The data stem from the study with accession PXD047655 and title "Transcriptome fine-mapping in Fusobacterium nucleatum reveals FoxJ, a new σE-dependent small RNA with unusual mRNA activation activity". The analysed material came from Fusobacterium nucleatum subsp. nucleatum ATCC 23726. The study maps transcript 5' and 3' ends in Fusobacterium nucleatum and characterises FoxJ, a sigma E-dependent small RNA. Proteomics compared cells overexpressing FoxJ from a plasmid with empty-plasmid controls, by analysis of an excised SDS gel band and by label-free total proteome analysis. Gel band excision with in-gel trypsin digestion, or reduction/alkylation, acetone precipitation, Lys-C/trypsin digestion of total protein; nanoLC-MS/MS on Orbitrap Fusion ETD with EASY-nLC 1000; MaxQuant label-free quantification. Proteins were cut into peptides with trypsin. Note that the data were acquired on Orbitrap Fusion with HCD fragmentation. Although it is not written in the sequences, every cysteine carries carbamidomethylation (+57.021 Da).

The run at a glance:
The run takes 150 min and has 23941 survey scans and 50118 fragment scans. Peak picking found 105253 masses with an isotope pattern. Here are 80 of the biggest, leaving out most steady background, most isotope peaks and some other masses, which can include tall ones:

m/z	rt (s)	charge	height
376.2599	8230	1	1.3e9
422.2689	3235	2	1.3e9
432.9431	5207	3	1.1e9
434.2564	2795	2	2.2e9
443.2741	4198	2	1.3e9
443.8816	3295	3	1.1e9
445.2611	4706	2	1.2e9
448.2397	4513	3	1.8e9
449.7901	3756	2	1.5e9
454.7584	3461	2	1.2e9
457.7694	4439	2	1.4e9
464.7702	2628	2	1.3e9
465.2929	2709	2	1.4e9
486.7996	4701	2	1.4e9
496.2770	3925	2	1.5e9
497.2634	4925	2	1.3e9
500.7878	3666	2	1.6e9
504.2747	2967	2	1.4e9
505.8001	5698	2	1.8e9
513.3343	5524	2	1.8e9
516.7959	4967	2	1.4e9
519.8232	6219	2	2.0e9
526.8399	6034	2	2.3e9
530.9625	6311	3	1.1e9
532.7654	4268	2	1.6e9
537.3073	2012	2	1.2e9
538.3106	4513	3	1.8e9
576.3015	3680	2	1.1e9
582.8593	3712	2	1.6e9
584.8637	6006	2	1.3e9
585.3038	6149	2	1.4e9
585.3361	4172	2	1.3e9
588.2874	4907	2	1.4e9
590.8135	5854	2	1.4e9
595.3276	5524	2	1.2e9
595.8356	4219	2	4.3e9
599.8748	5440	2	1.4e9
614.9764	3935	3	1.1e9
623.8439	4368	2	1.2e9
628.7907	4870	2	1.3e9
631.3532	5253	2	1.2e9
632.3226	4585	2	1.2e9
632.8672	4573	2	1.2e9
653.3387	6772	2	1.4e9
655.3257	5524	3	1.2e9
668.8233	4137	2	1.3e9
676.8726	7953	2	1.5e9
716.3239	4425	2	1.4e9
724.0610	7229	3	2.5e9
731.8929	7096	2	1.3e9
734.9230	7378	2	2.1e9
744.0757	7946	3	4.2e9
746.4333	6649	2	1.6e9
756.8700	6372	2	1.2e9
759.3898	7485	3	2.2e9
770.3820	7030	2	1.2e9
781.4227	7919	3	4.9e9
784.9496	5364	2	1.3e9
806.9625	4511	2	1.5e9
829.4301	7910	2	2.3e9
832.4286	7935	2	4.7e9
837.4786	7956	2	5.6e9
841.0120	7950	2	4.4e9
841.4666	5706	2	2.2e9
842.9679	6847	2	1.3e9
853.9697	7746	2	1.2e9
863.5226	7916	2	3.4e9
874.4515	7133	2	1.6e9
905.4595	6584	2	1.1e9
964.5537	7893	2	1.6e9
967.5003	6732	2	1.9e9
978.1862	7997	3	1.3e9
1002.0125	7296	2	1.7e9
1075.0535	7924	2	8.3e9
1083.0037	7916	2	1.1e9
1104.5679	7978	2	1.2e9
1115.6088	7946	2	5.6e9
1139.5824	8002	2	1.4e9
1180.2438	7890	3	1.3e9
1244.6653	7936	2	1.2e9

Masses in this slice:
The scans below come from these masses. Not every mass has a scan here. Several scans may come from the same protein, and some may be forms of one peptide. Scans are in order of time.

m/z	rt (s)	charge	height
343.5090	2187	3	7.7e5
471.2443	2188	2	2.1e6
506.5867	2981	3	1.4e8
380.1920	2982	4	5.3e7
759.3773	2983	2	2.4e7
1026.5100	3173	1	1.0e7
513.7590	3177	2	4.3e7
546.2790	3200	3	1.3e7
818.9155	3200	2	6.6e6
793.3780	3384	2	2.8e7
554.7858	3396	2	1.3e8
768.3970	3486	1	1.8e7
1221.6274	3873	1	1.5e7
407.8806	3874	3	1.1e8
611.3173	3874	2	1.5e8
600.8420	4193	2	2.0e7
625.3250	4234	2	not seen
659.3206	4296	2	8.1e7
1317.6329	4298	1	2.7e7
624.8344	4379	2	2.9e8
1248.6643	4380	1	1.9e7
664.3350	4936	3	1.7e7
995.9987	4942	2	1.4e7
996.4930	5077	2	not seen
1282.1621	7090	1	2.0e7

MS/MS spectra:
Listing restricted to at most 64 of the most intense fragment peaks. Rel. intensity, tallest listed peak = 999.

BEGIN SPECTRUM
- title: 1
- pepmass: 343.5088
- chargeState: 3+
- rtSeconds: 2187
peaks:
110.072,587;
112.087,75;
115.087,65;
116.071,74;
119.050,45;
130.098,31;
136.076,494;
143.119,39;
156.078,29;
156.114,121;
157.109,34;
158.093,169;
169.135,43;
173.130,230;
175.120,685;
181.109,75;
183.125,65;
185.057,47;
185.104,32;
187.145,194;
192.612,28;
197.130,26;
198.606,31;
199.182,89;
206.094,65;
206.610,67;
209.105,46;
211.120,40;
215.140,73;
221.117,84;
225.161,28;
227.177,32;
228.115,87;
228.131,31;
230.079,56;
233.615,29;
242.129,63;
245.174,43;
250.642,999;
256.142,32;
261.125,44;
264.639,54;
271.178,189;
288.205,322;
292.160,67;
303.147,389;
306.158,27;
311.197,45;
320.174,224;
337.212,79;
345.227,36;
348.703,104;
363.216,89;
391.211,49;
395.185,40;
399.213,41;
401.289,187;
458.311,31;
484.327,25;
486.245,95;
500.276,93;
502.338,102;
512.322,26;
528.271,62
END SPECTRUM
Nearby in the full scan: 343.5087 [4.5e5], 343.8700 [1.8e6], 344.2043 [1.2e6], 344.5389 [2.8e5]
Possible peptides: {"SLDNISSHR": 0.80, "another sequence or form": 0.20}
Source protein: Outer membrane autotransporter barrel domain protein (HMPREF0397_1639, D5REK4), if the peptide is right
Interpreted peaks:
| m/z | ion |
|---|---|
| 175.120 | y1 |
| 110.072 | imm. H |
| 173.130 | a2 |
| 158.093 | y1-NH3 |
| 486.245 | y4 |
| 112.087 | imm. R-NH3 |
| 399.213 | y3 |
| 157.109 | y1-H2O |
Probable second peptide in the scan: YRAHTLLR/3 at m/z 343.87, with y2 288.205, b2 320.174, b3 391.211, y3 401.289, y4 502.338, b4 528.271

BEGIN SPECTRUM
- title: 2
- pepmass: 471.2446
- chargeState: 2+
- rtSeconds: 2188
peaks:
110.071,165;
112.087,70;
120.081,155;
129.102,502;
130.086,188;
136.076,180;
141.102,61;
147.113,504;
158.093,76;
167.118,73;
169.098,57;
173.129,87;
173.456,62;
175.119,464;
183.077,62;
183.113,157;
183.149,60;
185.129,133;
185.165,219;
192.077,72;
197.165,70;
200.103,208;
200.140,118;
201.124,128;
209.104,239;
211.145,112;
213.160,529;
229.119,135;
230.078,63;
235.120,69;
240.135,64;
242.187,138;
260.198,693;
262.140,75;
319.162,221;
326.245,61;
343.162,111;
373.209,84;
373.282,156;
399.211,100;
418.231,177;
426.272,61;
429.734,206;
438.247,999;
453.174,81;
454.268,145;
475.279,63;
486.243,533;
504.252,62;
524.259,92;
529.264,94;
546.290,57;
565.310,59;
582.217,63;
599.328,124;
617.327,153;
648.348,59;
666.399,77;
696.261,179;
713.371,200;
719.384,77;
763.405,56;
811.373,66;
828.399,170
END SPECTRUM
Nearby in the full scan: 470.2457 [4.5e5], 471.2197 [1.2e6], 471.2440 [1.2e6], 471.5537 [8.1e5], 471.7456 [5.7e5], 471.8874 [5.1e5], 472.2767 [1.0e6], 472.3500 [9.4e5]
Possible peptides: {"LDNISSHR": 0.99}
Source protein: Outer membrane autotransporter barrel domain protein (HMPREF0397_1639, D5REK4)
Interpreted peaks:
| m/z | ion |
|---|---|
| 486.243 | y4 |
| 175.119 | y1 |
| 713.371 | y6 |
| 828.399 | y7 |
| 110.071 | imm. H |
| 229.119 | b2 |
| 201.124 | a2 |
| 599.328 | y5 |
| 343.162 | b3 |
| 399.211 | y3 |
| 158.093 | y1-NH3 |
| 112.087 | imm. R-NH3 |
| 811.373 | y7-NH3 |

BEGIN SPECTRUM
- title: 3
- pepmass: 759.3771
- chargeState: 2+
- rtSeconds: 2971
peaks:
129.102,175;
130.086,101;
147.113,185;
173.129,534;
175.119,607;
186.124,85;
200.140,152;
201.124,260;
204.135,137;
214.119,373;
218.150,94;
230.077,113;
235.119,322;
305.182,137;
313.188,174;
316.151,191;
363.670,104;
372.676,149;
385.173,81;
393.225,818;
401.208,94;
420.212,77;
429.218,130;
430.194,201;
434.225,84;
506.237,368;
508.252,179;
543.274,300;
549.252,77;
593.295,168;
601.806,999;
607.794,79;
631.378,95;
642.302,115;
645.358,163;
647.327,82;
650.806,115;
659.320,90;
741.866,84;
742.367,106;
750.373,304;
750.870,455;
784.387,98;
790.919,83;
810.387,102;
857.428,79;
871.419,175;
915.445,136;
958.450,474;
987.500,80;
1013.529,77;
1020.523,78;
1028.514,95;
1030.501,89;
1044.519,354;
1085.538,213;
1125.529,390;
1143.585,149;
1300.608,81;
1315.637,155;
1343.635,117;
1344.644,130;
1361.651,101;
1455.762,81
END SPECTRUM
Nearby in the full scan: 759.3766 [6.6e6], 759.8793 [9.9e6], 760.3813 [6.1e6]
Possible peptides: {"SLDNISSHRDFAR": 0.99}
Source protein: Outer membrane autotransporter barrel domain protein (HMPREF0397_1639, D5REK4)
Interpreted peaks:
| m/z | ion |
|---|---|
| 601.806 | y10^2 |
| 393.225 | y3 |
| 175.119 | y1 |
| 173.129 | a2 |
| 958.450 | y8-NH3 |
| 750.870 | p-NH3^2 |
| 1125.529 | b10 |
| 750.373 | p-H2O^2 |
| 543.274 | b5 |
| 201.124 | b2 |
| 430.194 | b4 |
| 316.151 | b3 |
| 508.252 | y4 |
| 871.419 | y7-NH3 |
| 593.295 | y10-NH3^2 |
| 1315.637 | a12 |
| 1344.644 | b12 13C |
| 1343.635 | b12 |
| 650.806 | y11-NH3^2 |
| 230.077 | internal DN |
| 784.387 | y6-NH3 |
| 401.208 | y6^2 |
| 659.320 | y11^2 |
| 647.327 | y5-NH3 |
| 1300.608 | y11-NH3 |

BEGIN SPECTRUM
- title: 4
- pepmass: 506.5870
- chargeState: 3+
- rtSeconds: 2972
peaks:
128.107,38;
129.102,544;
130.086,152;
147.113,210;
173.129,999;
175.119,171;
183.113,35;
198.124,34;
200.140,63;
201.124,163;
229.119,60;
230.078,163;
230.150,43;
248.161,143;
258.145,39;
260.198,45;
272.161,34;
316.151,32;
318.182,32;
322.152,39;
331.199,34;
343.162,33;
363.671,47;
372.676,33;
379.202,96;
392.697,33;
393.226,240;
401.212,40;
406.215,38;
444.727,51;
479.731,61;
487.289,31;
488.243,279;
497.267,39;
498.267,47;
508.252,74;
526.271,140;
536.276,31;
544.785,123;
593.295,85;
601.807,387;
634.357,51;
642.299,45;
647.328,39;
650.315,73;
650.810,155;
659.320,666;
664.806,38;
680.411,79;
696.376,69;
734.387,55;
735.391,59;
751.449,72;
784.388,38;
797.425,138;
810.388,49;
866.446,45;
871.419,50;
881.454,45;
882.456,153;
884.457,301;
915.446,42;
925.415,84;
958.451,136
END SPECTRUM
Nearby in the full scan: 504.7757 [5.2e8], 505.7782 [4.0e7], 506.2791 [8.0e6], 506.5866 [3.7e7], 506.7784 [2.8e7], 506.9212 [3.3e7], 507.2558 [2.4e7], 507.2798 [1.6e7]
Same neutral mass as scan 3, at another charge and at about the same time. The peaks in common include scan 3's b2, b3, y1, y3, y4, y6^2, y10^2 and y11^2.
Possible peptides: {"SLDNISSHRDFAR": 0.99}
Source protein: Outer membrane autotransporter barrel domain protein (HMPREF0397_1639, D5REK4)
Interpreted peaks:
| m/z | ion |
|---|---|
| 173.129 | a2 |
| 659.320 | y11^2 |
| 601.807 | y10^2 |
| 488.243 | y8^2 |
| 393.226 | y3 |
| 175.119 | y1 |
| 201.124 | b2 |
| 230.078 | internal DN |
| 650.810 | y11-NH3^2 |
| 958.451 | y8-NH3 |
| 544.785 | y9^2 |
| 593.295 | y10-NH3^2 |
| 508.252 | y4 |
| 650.315 | y11-H2O^2 |
| 479.731 | y8-NH3^2 |
| 229.119 | internal LD |
| 444.727 | y7^2 |
| 871.419 | y7-NH3 |
| 401.212 | y6^2 |
| 647.328 | y5-NH3 |
| 784.388 | y6-NH3 |
| 183.113 | b2-H2O |
| 392.697 | y6-NH3^2 |
| 343.162 | internal LDN |
| 316.151 | b3 |
| 536.276 | y9-NH3^2 |

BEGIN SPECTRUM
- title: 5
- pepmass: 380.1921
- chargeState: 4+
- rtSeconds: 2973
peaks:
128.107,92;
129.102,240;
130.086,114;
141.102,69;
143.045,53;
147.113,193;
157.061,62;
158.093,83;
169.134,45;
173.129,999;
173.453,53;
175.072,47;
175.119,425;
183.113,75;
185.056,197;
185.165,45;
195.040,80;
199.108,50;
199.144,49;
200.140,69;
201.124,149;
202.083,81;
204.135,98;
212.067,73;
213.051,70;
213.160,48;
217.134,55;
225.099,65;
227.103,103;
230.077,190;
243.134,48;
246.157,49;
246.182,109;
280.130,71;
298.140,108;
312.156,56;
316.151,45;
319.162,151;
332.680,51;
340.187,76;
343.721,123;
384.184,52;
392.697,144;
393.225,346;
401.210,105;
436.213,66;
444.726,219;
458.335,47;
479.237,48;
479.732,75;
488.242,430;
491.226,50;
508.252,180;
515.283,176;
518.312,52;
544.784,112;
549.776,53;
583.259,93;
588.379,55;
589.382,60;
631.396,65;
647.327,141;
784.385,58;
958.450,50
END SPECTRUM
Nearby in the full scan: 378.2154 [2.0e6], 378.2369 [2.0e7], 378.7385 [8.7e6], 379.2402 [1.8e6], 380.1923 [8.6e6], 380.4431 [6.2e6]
The same neutral mass as scan 4, in a different charge state and at about the same time. Recurring here: that scan's b3, y1, y3, y4, y6^2, y7^2, y8^2 and y9^2.
Possible peptides: {"SLDNISSHRDFAR": 0.99}
Source protein: Outer membrane autotransporter barrel domain protein (HMPREF0397_1639, D5REK4)
Interpreted peaks:
| m/z | ion |
|---|---|
| 173.129 | a2 |
| 488.242 | y8^2 |
| 175.119 | y1 |
| 393.225 | y3 |
| 444.726 | y7^2 |
| 230.077 | internal DN |
| 508.252 | y4 |
| 201.124 | b2 |
| 392.697 | y6-NH3^2 |
| 647.327 | y5-NH3 |
| 544.784 | y9^2 |
| 298.140 | b3-H2O |
| 401.210 | y6^2 |
| 158.093 | y1-NH3 |
| 202.083 | internal DN-CO |
| 183.113 | b2-H2O |
| 479.732 | y8-NH3^2 |
| 436.213 | y7-NH3^2 |
| 225.099 | internal SH |
| 157.061 | internal SS-H2O |
| 784.385 | y6-NH3 |
| 332.680 | y5^2 |
| 491.226 | y4-NH3 |
| 958.450 | y8-NH3 |
| 246.157 | y2 |
| 479.237 | y8-H2O^2 |
| 175.072 | internal SS |
| 316.151 | b3 |

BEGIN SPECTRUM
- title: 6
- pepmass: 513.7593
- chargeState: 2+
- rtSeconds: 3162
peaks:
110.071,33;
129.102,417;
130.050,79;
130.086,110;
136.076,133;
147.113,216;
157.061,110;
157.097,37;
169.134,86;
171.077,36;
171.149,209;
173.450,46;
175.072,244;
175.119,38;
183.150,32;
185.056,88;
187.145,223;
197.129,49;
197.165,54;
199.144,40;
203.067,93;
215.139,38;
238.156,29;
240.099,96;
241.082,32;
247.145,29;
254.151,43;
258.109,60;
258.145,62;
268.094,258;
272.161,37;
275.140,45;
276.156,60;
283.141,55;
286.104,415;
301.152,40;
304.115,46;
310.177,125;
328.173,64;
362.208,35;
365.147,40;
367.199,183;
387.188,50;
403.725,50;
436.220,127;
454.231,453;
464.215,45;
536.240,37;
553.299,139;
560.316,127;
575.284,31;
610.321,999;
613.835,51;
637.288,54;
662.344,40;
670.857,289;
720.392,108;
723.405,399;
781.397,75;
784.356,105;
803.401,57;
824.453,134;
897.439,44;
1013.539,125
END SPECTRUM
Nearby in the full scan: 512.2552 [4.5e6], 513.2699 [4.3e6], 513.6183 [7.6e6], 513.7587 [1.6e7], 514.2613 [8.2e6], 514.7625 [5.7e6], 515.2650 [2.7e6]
Possible peptides: {"DSTLGVSGYK": 0.99}
Source protein: Outer membrane autotransporter barrel domain protein (HMPREF0397_1639, D5REK4)
Interpreted peaks:
| m/z | ion |
|---|---|
| 610.321 | y6 |
| 454.231 | y4 |
| 129.102 | y1-H2O |
| 286.104 | b3-H2O |
| 723.405 | y7 |
| 175.072 | a2 |
| 187.145 | internal TL-CO |
| 147.113 | y1 |
| 367.199 | y3 |
| 553.299 | y5 |
| 824.453 | y8 |
| 136.076 | imm. Y |
| 436.220 | y4-H2O |
| 310.177 | y2 |
| 130.086 | y1-NH3 |
| 203.067 | b2 |
| 185.056 | b2-H2O |
| 403.725 | y8-H2O^2 |
| 197.129 | internal TL-H2O |
| 304.115 | b3 |
| 254.151 | internal TLG-H2O |
| 301.152 | internal GVSG |
| 215.139 | internal TL |
| 157.097 | internal GV |
| 272.161 | internal TLG |
| 362.208 | y7^2 |
Probable second peptide in the scan: KLFTMEEK/2 at m/z 513.27, with y2 276.156, y4 536.240, y5 637.288, y6 784.356, y7 897.439

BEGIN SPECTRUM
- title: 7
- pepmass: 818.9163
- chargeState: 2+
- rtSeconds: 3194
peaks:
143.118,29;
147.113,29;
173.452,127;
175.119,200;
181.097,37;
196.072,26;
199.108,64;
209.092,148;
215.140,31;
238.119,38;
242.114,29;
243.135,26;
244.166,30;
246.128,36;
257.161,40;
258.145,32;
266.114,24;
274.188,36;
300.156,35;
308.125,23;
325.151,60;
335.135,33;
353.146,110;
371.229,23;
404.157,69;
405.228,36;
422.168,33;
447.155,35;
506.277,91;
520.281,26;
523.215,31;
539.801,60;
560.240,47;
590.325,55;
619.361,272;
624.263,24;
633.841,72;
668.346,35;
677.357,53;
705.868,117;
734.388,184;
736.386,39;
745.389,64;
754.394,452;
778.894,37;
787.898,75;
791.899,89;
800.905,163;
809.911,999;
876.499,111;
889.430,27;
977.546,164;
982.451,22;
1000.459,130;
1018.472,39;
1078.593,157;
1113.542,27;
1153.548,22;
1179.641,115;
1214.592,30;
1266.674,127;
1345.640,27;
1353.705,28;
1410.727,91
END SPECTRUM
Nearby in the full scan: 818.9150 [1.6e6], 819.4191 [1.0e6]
Possible peptides: {"EPGSSTTTK[+14.0157]DITMVR": 0.90}
Source protein: Outer membrane autotransporter barrel domain protein (HMPREF0397_1639, D5REK4)
Interpreted peaks:
| m/z | ion |
|---|---|
| 809.911 | p-H2O^2 |
| 754.394 | y14^2 |
| 619.361 | y5 |
| 175.119 | y1 |
| 734.388 | y6 |
| 977.546 | y8 |
| 1078.593 | y9 |
| 209.092 | b2-H2O |
| 1000.459 | b10-H2O |
| 1266.674 | y11 |
| 705.868 | y13^2 |
| 1179.641 | y10 |
| 876.499 | y7 |
| 353.146 | b4-H2O |
| 1410.727 | y13 |
| 506.277 | y4 |
| 633.841 | y11^2 |
| 745.389 | y14-H2O^2 |
| 199.108 | a2 |
| 539.801 | y9^2 |
| 590.325 | y10^2 |
| 677.357 | y12^2 |
| 257.161 | y2-NH3 |
| 1018.472 | b10 |
| 274.188 | y2 |
| 405.228 | y3 |
| 668.346 | y12-H2O^2 |
| 258.145 | internal K[+14.0157]D |
| 215.140 | internal IT |
| 1214.592 | b12-H2O |
| 244.166 | internal TK[+14.0157] |
| 242.114 | internal PGS |
| 1353.705 | y12 |
| 1113.542 | b11-H2O |
| 1345.640 | b13-H2O |
| 266.114 | b3-H2O |
| 371.229 | internal K[+14.0157]DI |

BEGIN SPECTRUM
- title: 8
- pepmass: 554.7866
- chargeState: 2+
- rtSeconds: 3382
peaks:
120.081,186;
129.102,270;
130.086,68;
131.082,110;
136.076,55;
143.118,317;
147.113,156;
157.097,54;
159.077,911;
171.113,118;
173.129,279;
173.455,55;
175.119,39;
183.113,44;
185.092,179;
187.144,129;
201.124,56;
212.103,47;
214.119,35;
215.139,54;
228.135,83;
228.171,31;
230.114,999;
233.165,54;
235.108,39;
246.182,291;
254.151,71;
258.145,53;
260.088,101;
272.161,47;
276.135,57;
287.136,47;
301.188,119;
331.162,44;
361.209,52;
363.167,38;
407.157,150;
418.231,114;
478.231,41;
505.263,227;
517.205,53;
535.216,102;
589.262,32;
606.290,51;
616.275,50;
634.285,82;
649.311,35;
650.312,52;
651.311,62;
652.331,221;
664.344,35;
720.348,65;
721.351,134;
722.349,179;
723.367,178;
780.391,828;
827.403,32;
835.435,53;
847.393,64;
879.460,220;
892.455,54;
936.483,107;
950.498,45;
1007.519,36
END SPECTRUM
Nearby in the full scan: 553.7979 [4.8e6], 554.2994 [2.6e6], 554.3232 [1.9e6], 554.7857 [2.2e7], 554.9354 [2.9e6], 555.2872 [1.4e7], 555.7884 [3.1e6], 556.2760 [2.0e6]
Possible peptides: {"TGAVGAFSGDVK": 0.99}
Source protein: Outer membrane autotransporter barrel domain protein (HMPREF0397_1639, D5REK4)
Interpreted peaks:
| m/z | ion |
|---|---|
| 230.114 | b3 |
| 159.077 | b2 |
| 780.391 | y8 |
| 143.118 | internal AV-CO |
| 246.182 | y2 |
| 129.102 | y1-H2O |
| 505.263 | y5 |
| 652.331 | y6 |
| 879.460 | y9 |
| 120.081 | imm. F |
| 723.367 | y7 |
| 147.113 | y1 |
| 407.157 | internal FSGD |
| 171.113 | internal AV |
| 418.231 | y4 |
| 131.082 | a2 |
| 260.088 | internal SGD |
| 228.135 | internal GAV |
| 130.086 | y1-NH3 |
| 276.135 | internal GAF |
| 157.097 | internal VG |
| 361.209 | y3 |
| 212.103 | b3-H2O |
| 950.498 | y10 |
| 235.108 | internal FS |
| 363.167 | internal GAFS |
| 1007.519 | y11 |
| 228.171 | y2-H2O |

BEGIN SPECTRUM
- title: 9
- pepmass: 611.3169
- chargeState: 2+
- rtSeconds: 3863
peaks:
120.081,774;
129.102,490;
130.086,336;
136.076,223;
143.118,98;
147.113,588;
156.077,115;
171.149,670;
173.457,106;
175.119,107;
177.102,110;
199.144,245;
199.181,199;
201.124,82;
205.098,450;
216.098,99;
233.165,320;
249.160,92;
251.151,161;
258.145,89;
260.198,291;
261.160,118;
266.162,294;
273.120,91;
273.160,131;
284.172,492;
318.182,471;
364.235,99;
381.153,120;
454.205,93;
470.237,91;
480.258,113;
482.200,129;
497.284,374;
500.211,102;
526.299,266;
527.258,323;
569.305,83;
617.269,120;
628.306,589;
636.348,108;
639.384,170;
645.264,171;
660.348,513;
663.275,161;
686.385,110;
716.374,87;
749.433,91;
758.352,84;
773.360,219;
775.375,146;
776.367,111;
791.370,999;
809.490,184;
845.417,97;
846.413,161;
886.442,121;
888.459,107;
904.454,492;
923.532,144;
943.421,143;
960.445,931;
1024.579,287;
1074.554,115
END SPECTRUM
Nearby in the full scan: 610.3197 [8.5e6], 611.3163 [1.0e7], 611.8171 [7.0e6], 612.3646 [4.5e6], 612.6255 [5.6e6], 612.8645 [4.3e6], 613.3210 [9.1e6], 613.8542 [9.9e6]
Possible peptides: {"FGIIYTGGEHK": 0.99}
Source protein: Outer membrane autotransporter barrel domain protein (HMPREF0397_1639, D5REK4)
Interpreted peaks:
| m/z | ion |
|---|---|
| 791.370 | y7 |
| 120.081 | imm. F |
| 628.306 | y6 |
| 147.113 | y1 |
| 284.172 | y2 |
| 904.454 | y8 |
| 129.102 | y1-H2O |
| 318.182 | b3 |
| 205.098 | b2 |
| 130.086 | y1-NH3 |
| 527.258 | y5 |
| 266.162 | y2-H2O |
| 136.076 | imm. Y |
| 773.360 | y7-H2O |
| 886.442 | y8-H2O |
| 381.153 | internal GGEH |
| 1074.554 | y10 |
| 177.102 | a2 |
| 216.098 | internal TGG |
| 470.237 | y4 |
Probable second peptide in the scan: VVTNGIIHLEK/2 at m/z 611.86, with b2 199.144, y4 526.299, y5 639.384, y7 809.490, y8 923.532, y9 1024.579

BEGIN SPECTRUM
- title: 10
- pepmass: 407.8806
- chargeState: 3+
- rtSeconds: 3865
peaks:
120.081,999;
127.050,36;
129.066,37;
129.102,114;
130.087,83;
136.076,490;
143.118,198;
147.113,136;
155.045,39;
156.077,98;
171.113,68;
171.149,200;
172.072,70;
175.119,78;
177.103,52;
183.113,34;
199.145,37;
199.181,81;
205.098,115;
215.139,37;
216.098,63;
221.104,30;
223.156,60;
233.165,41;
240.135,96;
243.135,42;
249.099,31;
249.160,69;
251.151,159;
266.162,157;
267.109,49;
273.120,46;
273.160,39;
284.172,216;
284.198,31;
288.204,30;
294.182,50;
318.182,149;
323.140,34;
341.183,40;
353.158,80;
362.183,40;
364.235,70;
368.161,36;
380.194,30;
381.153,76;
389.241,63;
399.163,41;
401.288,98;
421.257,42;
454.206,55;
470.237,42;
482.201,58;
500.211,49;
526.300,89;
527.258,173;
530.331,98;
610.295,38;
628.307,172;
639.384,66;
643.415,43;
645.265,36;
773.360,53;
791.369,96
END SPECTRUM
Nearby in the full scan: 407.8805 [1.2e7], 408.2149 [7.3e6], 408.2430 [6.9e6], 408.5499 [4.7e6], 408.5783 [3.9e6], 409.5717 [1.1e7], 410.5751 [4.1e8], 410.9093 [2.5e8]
The same neutral mass as scan 9, in a different charge state and at about the same time. Recurring here: scan 9's b2, b3, y1, y2, y4, y5, y6 and y7.
Possible peptides: {"FGIIYTGGEHK": 0.99}
Source protein: Outer membrane autotransporter barrel domain protein (HMPREF0397_1639, D5REK4)
Interpreted peaks:
| m/z | ion |
|---|---|
| 120.081 | imm. F |
| 136.076 | imm. Y |
| 284.172 | y2 |
| 143.118 | internal GI-CO |
| 527.258 | y5 |
| 628.307 | y6 |
| 266.162 | y2-H2O |
| 318.182 | b3 |
| 147.113 | y1 |
| 205.098 | b2 |
| 129.102 | y1-H2O |
| 791.369 | y7 |
| 130.087 | y1-NH3 |
| 381.153 | internal GGEH |
| 171.113 | internal GI |
| 216.098 | internal TGG |
| 773.360 | y7-H2O |
| 177.103 | a2 |
| 267.109 | internal EH |
| 470.237 | y4 |
| 610.295 | y6-H2O |
| 249.099 | internal EH-H2O |
| 284.198 | internal GII |

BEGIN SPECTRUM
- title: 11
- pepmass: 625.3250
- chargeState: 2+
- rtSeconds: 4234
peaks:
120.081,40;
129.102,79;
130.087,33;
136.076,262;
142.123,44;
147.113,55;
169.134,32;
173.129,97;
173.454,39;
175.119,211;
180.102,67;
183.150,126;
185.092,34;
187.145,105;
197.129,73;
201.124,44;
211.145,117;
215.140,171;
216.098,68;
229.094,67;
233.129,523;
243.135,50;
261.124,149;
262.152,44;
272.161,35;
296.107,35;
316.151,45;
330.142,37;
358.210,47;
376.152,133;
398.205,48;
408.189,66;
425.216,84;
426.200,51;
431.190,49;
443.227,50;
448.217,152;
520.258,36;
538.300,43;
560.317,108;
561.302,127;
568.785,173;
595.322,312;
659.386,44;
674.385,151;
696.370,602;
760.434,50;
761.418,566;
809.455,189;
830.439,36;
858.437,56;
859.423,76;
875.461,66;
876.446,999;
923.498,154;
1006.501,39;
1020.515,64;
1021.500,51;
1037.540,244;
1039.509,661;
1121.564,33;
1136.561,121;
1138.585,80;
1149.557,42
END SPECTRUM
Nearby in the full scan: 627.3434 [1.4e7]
Possible peptides: {"IPYN[+0.9840]SLISGER": 0.99}
Source protein: Outer membrane autotransporter barrel domain protein (HMPREF0397_1639, D5REK4)
Interpreted peaks:
| m/z | ion |
|---|---|
| 876.446 | y8 |
| 1039.509 | y9 |
| 761.418 | y7 |
| 233.129 | internal PY-CO |
| 136.076 | imm. Y |
| 175.119 | y1 |
| 568.785 | y10^2 |
| 448.217 | y4 |
| 674.385 | y6 |
| 261.124 | internal PY |
| 376.152 | internal PYN[+0.9840] |
| 561.302 | y5 |
| 183.150 | a2 |
| 1136.561 | y10 |
| 211.145 | b2 |
| 173.129 | internal SL-CO |
| 859.423 | y8-NH3 |
| 858.437 | y8-H2O |
| 1021.500 | y9-H2O |
| 431.190 | y4-NH3 |
| 316.151 | internal N[+0.9840]SL |
| 201.124 | internal SL |
| 520.258 | y9^2 |

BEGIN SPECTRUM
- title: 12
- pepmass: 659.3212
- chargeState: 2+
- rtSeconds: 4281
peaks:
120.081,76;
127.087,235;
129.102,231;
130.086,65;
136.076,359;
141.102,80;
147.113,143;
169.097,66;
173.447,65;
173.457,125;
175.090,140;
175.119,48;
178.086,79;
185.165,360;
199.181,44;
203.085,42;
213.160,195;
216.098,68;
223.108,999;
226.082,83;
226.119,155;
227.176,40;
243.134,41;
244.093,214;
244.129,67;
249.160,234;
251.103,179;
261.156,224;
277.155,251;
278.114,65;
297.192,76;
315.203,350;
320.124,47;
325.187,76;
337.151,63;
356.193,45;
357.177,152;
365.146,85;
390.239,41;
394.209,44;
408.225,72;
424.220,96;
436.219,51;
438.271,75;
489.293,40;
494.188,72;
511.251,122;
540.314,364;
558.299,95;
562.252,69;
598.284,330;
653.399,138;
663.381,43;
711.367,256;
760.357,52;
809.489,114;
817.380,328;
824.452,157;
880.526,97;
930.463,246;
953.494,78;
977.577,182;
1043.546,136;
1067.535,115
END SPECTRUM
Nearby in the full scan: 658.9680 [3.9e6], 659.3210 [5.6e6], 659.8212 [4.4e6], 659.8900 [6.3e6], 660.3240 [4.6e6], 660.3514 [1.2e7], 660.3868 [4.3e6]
Possible peptides: {"SYNELLSSYNK": 0.99}
Source protein: Outer membrane autotransporter barrel domain protein (HMPREF0397_1639, D5REK4)
Interpreted peaks:
| m/z | ion |
|---|---|
| 223.108 | a2 |
| 136.076 | imm. Y |
| 598.284 | y5 |
| 711.367 | y6 |
| 129.102 | y1-H2O |
| 261.156 | y2 |
| 251.103 | b2 |
| 824.452 | y7 |
| 357.177 | internal NEL |
| 147.113 | y1 |
| 511.251 | y4 |
| 1067.535 | y9 |
| 424.220 | y3 |
| 365.146 | b3 |
| 953.494 | y8 |
| 494.188 | b4 |
| 244.129 | y2-NH3 |
| 130.086 | y1-NH3 |
| 337.151 | a3 |
Probable second peptide in the scan: VIEPAGVLPQPAK/2 at m/z 659.89, with b2 213.160, y3 315.203, y5 540.314, y6 653.399, y8 809.489, y9 880.526, y10 977.577

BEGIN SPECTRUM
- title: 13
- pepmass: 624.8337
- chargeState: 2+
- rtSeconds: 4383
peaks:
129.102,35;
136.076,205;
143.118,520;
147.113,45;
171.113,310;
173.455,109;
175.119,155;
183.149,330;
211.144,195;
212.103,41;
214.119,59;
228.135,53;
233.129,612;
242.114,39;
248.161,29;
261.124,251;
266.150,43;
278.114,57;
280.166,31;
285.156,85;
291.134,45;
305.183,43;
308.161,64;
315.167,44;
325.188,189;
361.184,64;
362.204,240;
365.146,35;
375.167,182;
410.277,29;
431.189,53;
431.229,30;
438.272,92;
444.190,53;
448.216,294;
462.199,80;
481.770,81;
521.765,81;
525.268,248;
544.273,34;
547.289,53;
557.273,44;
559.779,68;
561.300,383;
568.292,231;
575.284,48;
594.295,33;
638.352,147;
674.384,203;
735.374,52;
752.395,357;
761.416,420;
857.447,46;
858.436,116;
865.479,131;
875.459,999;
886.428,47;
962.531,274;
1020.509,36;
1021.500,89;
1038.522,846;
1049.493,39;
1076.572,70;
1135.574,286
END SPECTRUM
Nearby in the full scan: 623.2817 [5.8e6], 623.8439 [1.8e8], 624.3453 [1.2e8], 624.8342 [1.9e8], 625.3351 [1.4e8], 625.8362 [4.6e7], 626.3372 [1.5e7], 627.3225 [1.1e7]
Compared with scan 11, the neutral mass is about 0.98 Da lighter. Shared peaks include scan 11's b2, y1, y4, y5, y6 and y7. Shifted by that mass, divided by the ion's charge: that scan's y8 to 875.459, y9 to 1038.522, y10 to 1135.574, y10^2 to 568.292.
Possible peptides: {"IPYNSLISGER": 0.99}
Source protein: Outer membrane autotransporter barrel domain protein (HMPREF0397_1639, D5REK4)
Interpreted peaks:
| m/z | ion |
|---|---|
| 875.459 | y8 |
| 1038.522 | y9 |
| 233.129 | internal PY-CO |
| 761.416 | y7 |
| 561.300 | y5 |
| 183.149 | a2 |
| 448.216 | y4 |
| 1135.574 | y10 |
| 261.124 | internal PY |
| 568.292 | y10^2 |
| 136.076 | imm. Y |
| 674.384 | y6 |
| 211.144 | b2 |
| 375.167 | internal PYN |
| 175.119 | y1 |
| 858.436 | y8-NH3 |
| 1021.500 | y9-NH3 |
| 462.199 | internal PYNS |
| 559.779 | y10-NH3^2 |
| 361.184 | y3 |
| 278.114 | internal YN |
| 431.189 | y4-NH3 |
| 547.289 | a5 |
| 575.284 | b5 |
| 857.447 | y8-H2O |
| 557.273 | b5-H2O |
| 315.167 | internal NSL |
| 1020.509 | y9-H2O |
| 365.146 | internal YNS |
| 544.273 | y5-NH3 |
Probable second peptide in the scan: AVNPINLYGGTK/2 at m/z 623.84, with y1 147.113, b2 171.113, y2 248.161, b3 285.156, y3 305.183, y4 362.204, y5 525.268, y6 638.352, y7 752.395, y8 865.479, y9 962.531, y10 1076.572

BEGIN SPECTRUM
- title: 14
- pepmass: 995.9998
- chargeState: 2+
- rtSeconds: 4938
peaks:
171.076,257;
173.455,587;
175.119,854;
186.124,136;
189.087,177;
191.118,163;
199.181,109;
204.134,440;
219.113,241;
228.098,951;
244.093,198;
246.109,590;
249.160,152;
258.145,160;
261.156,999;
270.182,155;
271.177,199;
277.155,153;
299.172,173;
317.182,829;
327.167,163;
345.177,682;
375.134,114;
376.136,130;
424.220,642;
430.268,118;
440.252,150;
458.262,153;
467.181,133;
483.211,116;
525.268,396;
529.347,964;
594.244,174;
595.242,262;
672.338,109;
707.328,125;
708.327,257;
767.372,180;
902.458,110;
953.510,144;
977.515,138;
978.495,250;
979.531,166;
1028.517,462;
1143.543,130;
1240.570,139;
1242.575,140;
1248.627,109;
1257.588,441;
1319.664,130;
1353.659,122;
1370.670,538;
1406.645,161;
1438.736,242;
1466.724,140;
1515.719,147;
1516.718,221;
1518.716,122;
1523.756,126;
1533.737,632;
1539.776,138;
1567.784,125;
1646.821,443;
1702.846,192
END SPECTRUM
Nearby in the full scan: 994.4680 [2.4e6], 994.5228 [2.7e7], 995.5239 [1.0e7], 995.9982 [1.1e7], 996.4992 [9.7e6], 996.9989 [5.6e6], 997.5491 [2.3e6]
Possible peptides: {"STGVLYLNDREAFTYGGK": 0.99}
Source protein: Outer membrane autotransporter barrel domain protein (HMPREF0397_1639, D5REK4)
Interpreted peaks:
| m/z | ion |
|---|---|
| 261.156 | y3 |
| 228.098 | b3-H2O |
| 317.182 | a4 |
| 345.177 | b4 |
| 424.220 | y4 |
| 1533.737 | y13 |
| 246.109 | b3 |
| 1370.670 | y12 |
| 1028.517 | y9 |
| 1646.821 | y14 |
| 1257.588 | y11 |
| 204.134 | y2 |
| 525.268 | y5 |
| 171.076 | b2-H2O |
| 1438.736 | a13 |
| 219.113 | internal AF |
| 1516.718 | y13-NH3 |
| 767.372 | y13^2 |
| 189.087 | b2 |
| 327.167 | b4-H2O |
| 191.118 | internal AF-CO |
| 258.145 | internal TGV |
| 270.182 | internal GVL |
| 458.262 | b5 |
| 277.155 | internal LY |
| 249.160 | internal LY-CO |
| 440.252 | b5-H2O |
| 1515.719 | y13-H2O |
| 1466.724 | b13 |
| 1240.570 | y11-NH3 |
| 1539.776 | a14 |
| 186.124 | y2-H2O |
| 1143.543 | y10 |
| 1319.664 | b12 |
| 1567.784 | b14 |
| 430.268 | a5 |
| 672.338 | y6 |
| 1248.627 | b11 |

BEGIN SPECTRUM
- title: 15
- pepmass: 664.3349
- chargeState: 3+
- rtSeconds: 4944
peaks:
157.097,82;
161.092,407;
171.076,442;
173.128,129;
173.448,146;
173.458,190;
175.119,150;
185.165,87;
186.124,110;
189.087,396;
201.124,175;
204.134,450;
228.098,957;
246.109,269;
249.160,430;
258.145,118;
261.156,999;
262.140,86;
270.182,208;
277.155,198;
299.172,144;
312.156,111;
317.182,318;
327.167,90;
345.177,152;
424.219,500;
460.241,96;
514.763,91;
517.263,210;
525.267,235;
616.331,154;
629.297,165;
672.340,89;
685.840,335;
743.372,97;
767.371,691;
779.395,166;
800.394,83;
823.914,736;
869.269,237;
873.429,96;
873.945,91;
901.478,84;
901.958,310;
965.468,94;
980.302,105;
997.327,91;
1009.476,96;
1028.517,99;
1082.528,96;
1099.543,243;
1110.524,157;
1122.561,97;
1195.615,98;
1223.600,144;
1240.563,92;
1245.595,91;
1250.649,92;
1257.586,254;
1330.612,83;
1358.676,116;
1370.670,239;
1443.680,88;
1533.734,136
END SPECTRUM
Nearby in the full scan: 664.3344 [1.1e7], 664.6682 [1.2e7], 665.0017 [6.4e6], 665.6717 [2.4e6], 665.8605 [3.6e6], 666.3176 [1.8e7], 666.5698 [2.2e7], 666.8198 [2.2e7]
Same neutral mass as scan 14, in a different charge state and at about the same time. The peaks in common include scan 14's y4, y5, y6, y9, y11, y12, y13 and y13^2.
Possible peptides: {"STGVLYLNDREAFTYGGK": 0.99}
Source protein: Outer membrane autotransporter barrel domain protein (HMPREF0397_1639, D5REK4)
Interpreted peaks:
| m/z | ion |
|---|---|
| 261.156 | y3 |
| 228.098 | b3-H2O |
| 823.914 | y14^2 |
| 767.371 | y13^2 |
| 424.219 | y4 |
| 204.134 | y2 |
| 171.076 | b2-H2O |
| 249.160 | internal LY-CO |
| 161.092 | a2 |
| 189.087 | b2 |
| 685.840 | y12^2 |
| 317.182 | a4 |
| 901.958 | y16^2 |
| 246.109 | b3 |
| 1257.586 | y11 |
| 1370.670 | y12 |
| 525.267 | y5 |
| 270.182 | internal GVL |
| 277.155 | internal LY |
| 629.297 | y11^2 |
| 345.177 | b4 |
| 1533.734 | y13 |
| 258.145 | internal TGV |
| 186.124 | y2-H2O |
| 1028.517 | y9 |
| 743.372 | y7 |
| 1240.563 | y11-NH3 |
| 514.763 | y9^2 |
| 327.167 | b4-H2O |
| 672.340 | y6 |
| 157.097 | internal GV |
Probable second peptide in the scan: ISYWYVGPESK/2 at m/z 664.83, with b2 201.124, y4 460.241, y5 517.263, y6 616.331, y7 779.395, y8 965.468

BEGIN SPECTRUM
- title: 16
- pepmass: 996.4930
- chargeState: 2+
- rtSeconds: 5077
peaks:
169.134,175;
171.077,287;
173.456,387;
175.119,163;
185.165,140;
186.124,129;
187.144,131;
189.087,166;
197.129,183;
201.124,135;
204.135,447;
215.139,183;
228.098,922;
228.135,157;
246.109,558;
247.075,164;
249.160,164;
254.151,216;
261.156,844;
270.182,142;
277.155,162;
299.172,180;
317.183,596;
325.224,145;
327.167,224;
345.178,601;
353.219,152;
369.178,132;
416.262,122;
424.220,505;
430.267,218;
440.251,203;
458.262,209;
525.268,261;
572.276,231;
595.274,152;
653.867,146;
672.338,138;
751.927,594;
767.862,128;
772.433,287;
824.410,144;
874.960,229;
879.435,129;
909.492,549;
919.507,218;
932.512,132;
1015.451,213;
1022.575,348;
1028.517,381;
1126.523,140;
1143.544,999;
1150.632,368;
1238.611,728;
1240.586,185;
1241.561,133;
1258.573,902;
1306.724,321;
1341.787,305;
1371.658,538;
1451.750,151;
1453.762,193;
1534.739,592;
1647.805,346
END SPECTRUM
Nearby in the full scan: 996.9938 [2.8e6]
Relative to scan 14, this peptide measures about 0.99 Da heavier. The peaks in common include that scan's b5, y2, y3, y4, y5, y6, y9 and y10. Shifted by that mass, divided by the ion's charge: scan 14's y11 to 1258.573, y12 to 1371.658, y13^2 to 767.862, y14 to 1647.805.
Possible peptides: {"STGVLYLN[+0.9840]DREAFTYGGK": 0.99}
Source protein: Outer membrane autotransporter barrel domain protein (HMPREF0397_1639, D5REK4)
Interpreted peaks:
| m/z | ion |
|---|---|
| 1143.544 | y10 |
| 228.098 | b3-H2O |
| 1258.573 | y11 |
| 261.156 | y3 |
| 345.178 | b4 |
| 317.183 | a4 |
| 246.109 | b3 |
| 1371.658 | y12 |
| 424.220 | y4 |
| 204.135 | y2 |
| 1028.517 | y9 |
| 1647.805 | y14 |
| 171.077 | b2-H2O |
| 525.268 | y5 |
| 572.276 | y10^2 |
| 327.167 | b4-H2O |
| 430.267 | a5 |
| 458.262 | b5 |
| 440.251 | b5-H2O |
| 189.087 | b2 |
| 249.160 | internal LY-CO |
| 277.155 | internal LY |
| 824.410 | y14^2 |
| 270.182 | internal GVL |
| 1126.523 | y10-NH3 |
| 672.338 | y6 |
| 186.124 | y2-H2O |
| 767.862 | y13^2 |

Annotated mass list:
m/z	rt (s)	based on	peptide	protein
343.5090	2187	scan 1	SLDNISSHR (uncertain)	Outer membrane autotransporter barrel domain protein (D5REK4), if the peptide is right
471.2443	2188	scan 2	LDNISSHR	Outer membrane autotransporter barrel domain protein (D5REK4)
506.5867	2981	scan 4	SLDNISSHRDFAR	Outer membrane autotransporter barrel domain protein (D5REK4)
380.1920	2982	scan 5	SLDNISSHRDFAR	Outer membrane autotransporter barrel domain protein (D5REK4)
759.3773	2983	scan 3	SLDNISSHRDFAR	Outer membrane autotransporter barrel domain protein (D5REK4)
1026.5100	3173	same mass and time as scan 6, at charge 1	DSTLGVSGYK	Outer membrane autotransporter barrel domain protein (D5REK4)
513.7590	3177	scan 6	DSTLGVSGYK	Outer membrane autotransporter barrel domain protein (D5REK4)
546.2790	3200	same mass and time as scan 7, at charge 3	EPGSSTTTK[+14.0157]DITMVR	Outer membrane autotransporter barrel domain protein (D5REK4)
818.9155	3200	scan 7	EPGSSTTTK[+14.0157]DITMVR	Outer membrane autotransporter barrel domain protein (D5REK4)
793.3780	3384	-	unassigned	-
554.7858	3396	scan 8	TGAVGAFSGDVK	Outer membrane autotransporter barrel domain protein (D5REK4)
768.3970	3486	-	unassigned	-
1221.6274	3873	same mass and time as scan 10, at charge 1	FGIIYTGGEHK	Outer membrane autotransporter barrel domain protein (D5REK4)
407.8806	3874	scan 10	FGIIYTGGEHK	Outer membrane autotransporter barrel domain protein (D5REK4)
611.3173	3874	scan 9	FGIIYTGGEHK	Outer membrane autotransporter barrel domain protein (D5REK4)
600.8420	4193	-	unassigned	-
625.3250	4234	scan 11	IPYN[+0.9840]SLISGER	Outer membrane autotransporter barrel domain protein (D5REK4)
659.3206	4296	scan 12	SYNELLSSYNK	Outer membrane autotransporter barrel domain protein (D5REK4)
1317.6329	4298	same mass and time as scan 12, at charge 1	SYNELLSSYNK	Outer membrane autotransporter barrel domain protein (D5REK4)
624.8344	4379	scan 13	IPYNSLISGER	Outer membrane autotransporter barrel domain protein (D5REK4)
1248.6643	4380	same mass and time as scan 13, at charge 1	IPYNSLISGER	Outer membrane autotransporter barrel domain protein (D5REK4)
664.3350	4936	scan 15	STGVLYLNDREAFTYGGK	Outer membrane autotransporter barrel domain protein (D5REK4)
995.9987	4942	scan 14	STGVLYLNDREAFTYGGK	Outer membrane autotransporter barrel domain protein (D5REK4)
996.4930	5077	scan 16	STGVLYLN[+0.9840]DREAFTYGGK	Outer membrane autotransporter barrel domain protein (D5REK4)
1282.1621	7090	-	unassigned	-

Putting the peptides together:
- Scans 2, 3, 4, 5, 6, 7, 8, 9, 10, 11, 12, 13, 14, 15 and 16: 9 peptides of Outer membrane autotransporter barrel domain protein (HMPREF0397_1639, D5REK4). These scans cover residues 3048-3059, 3072-3097, 3123-3135, 3162-3172, 3179-3199 and 3202-3219 of its 3461 residues. Scan 1 may belong here too.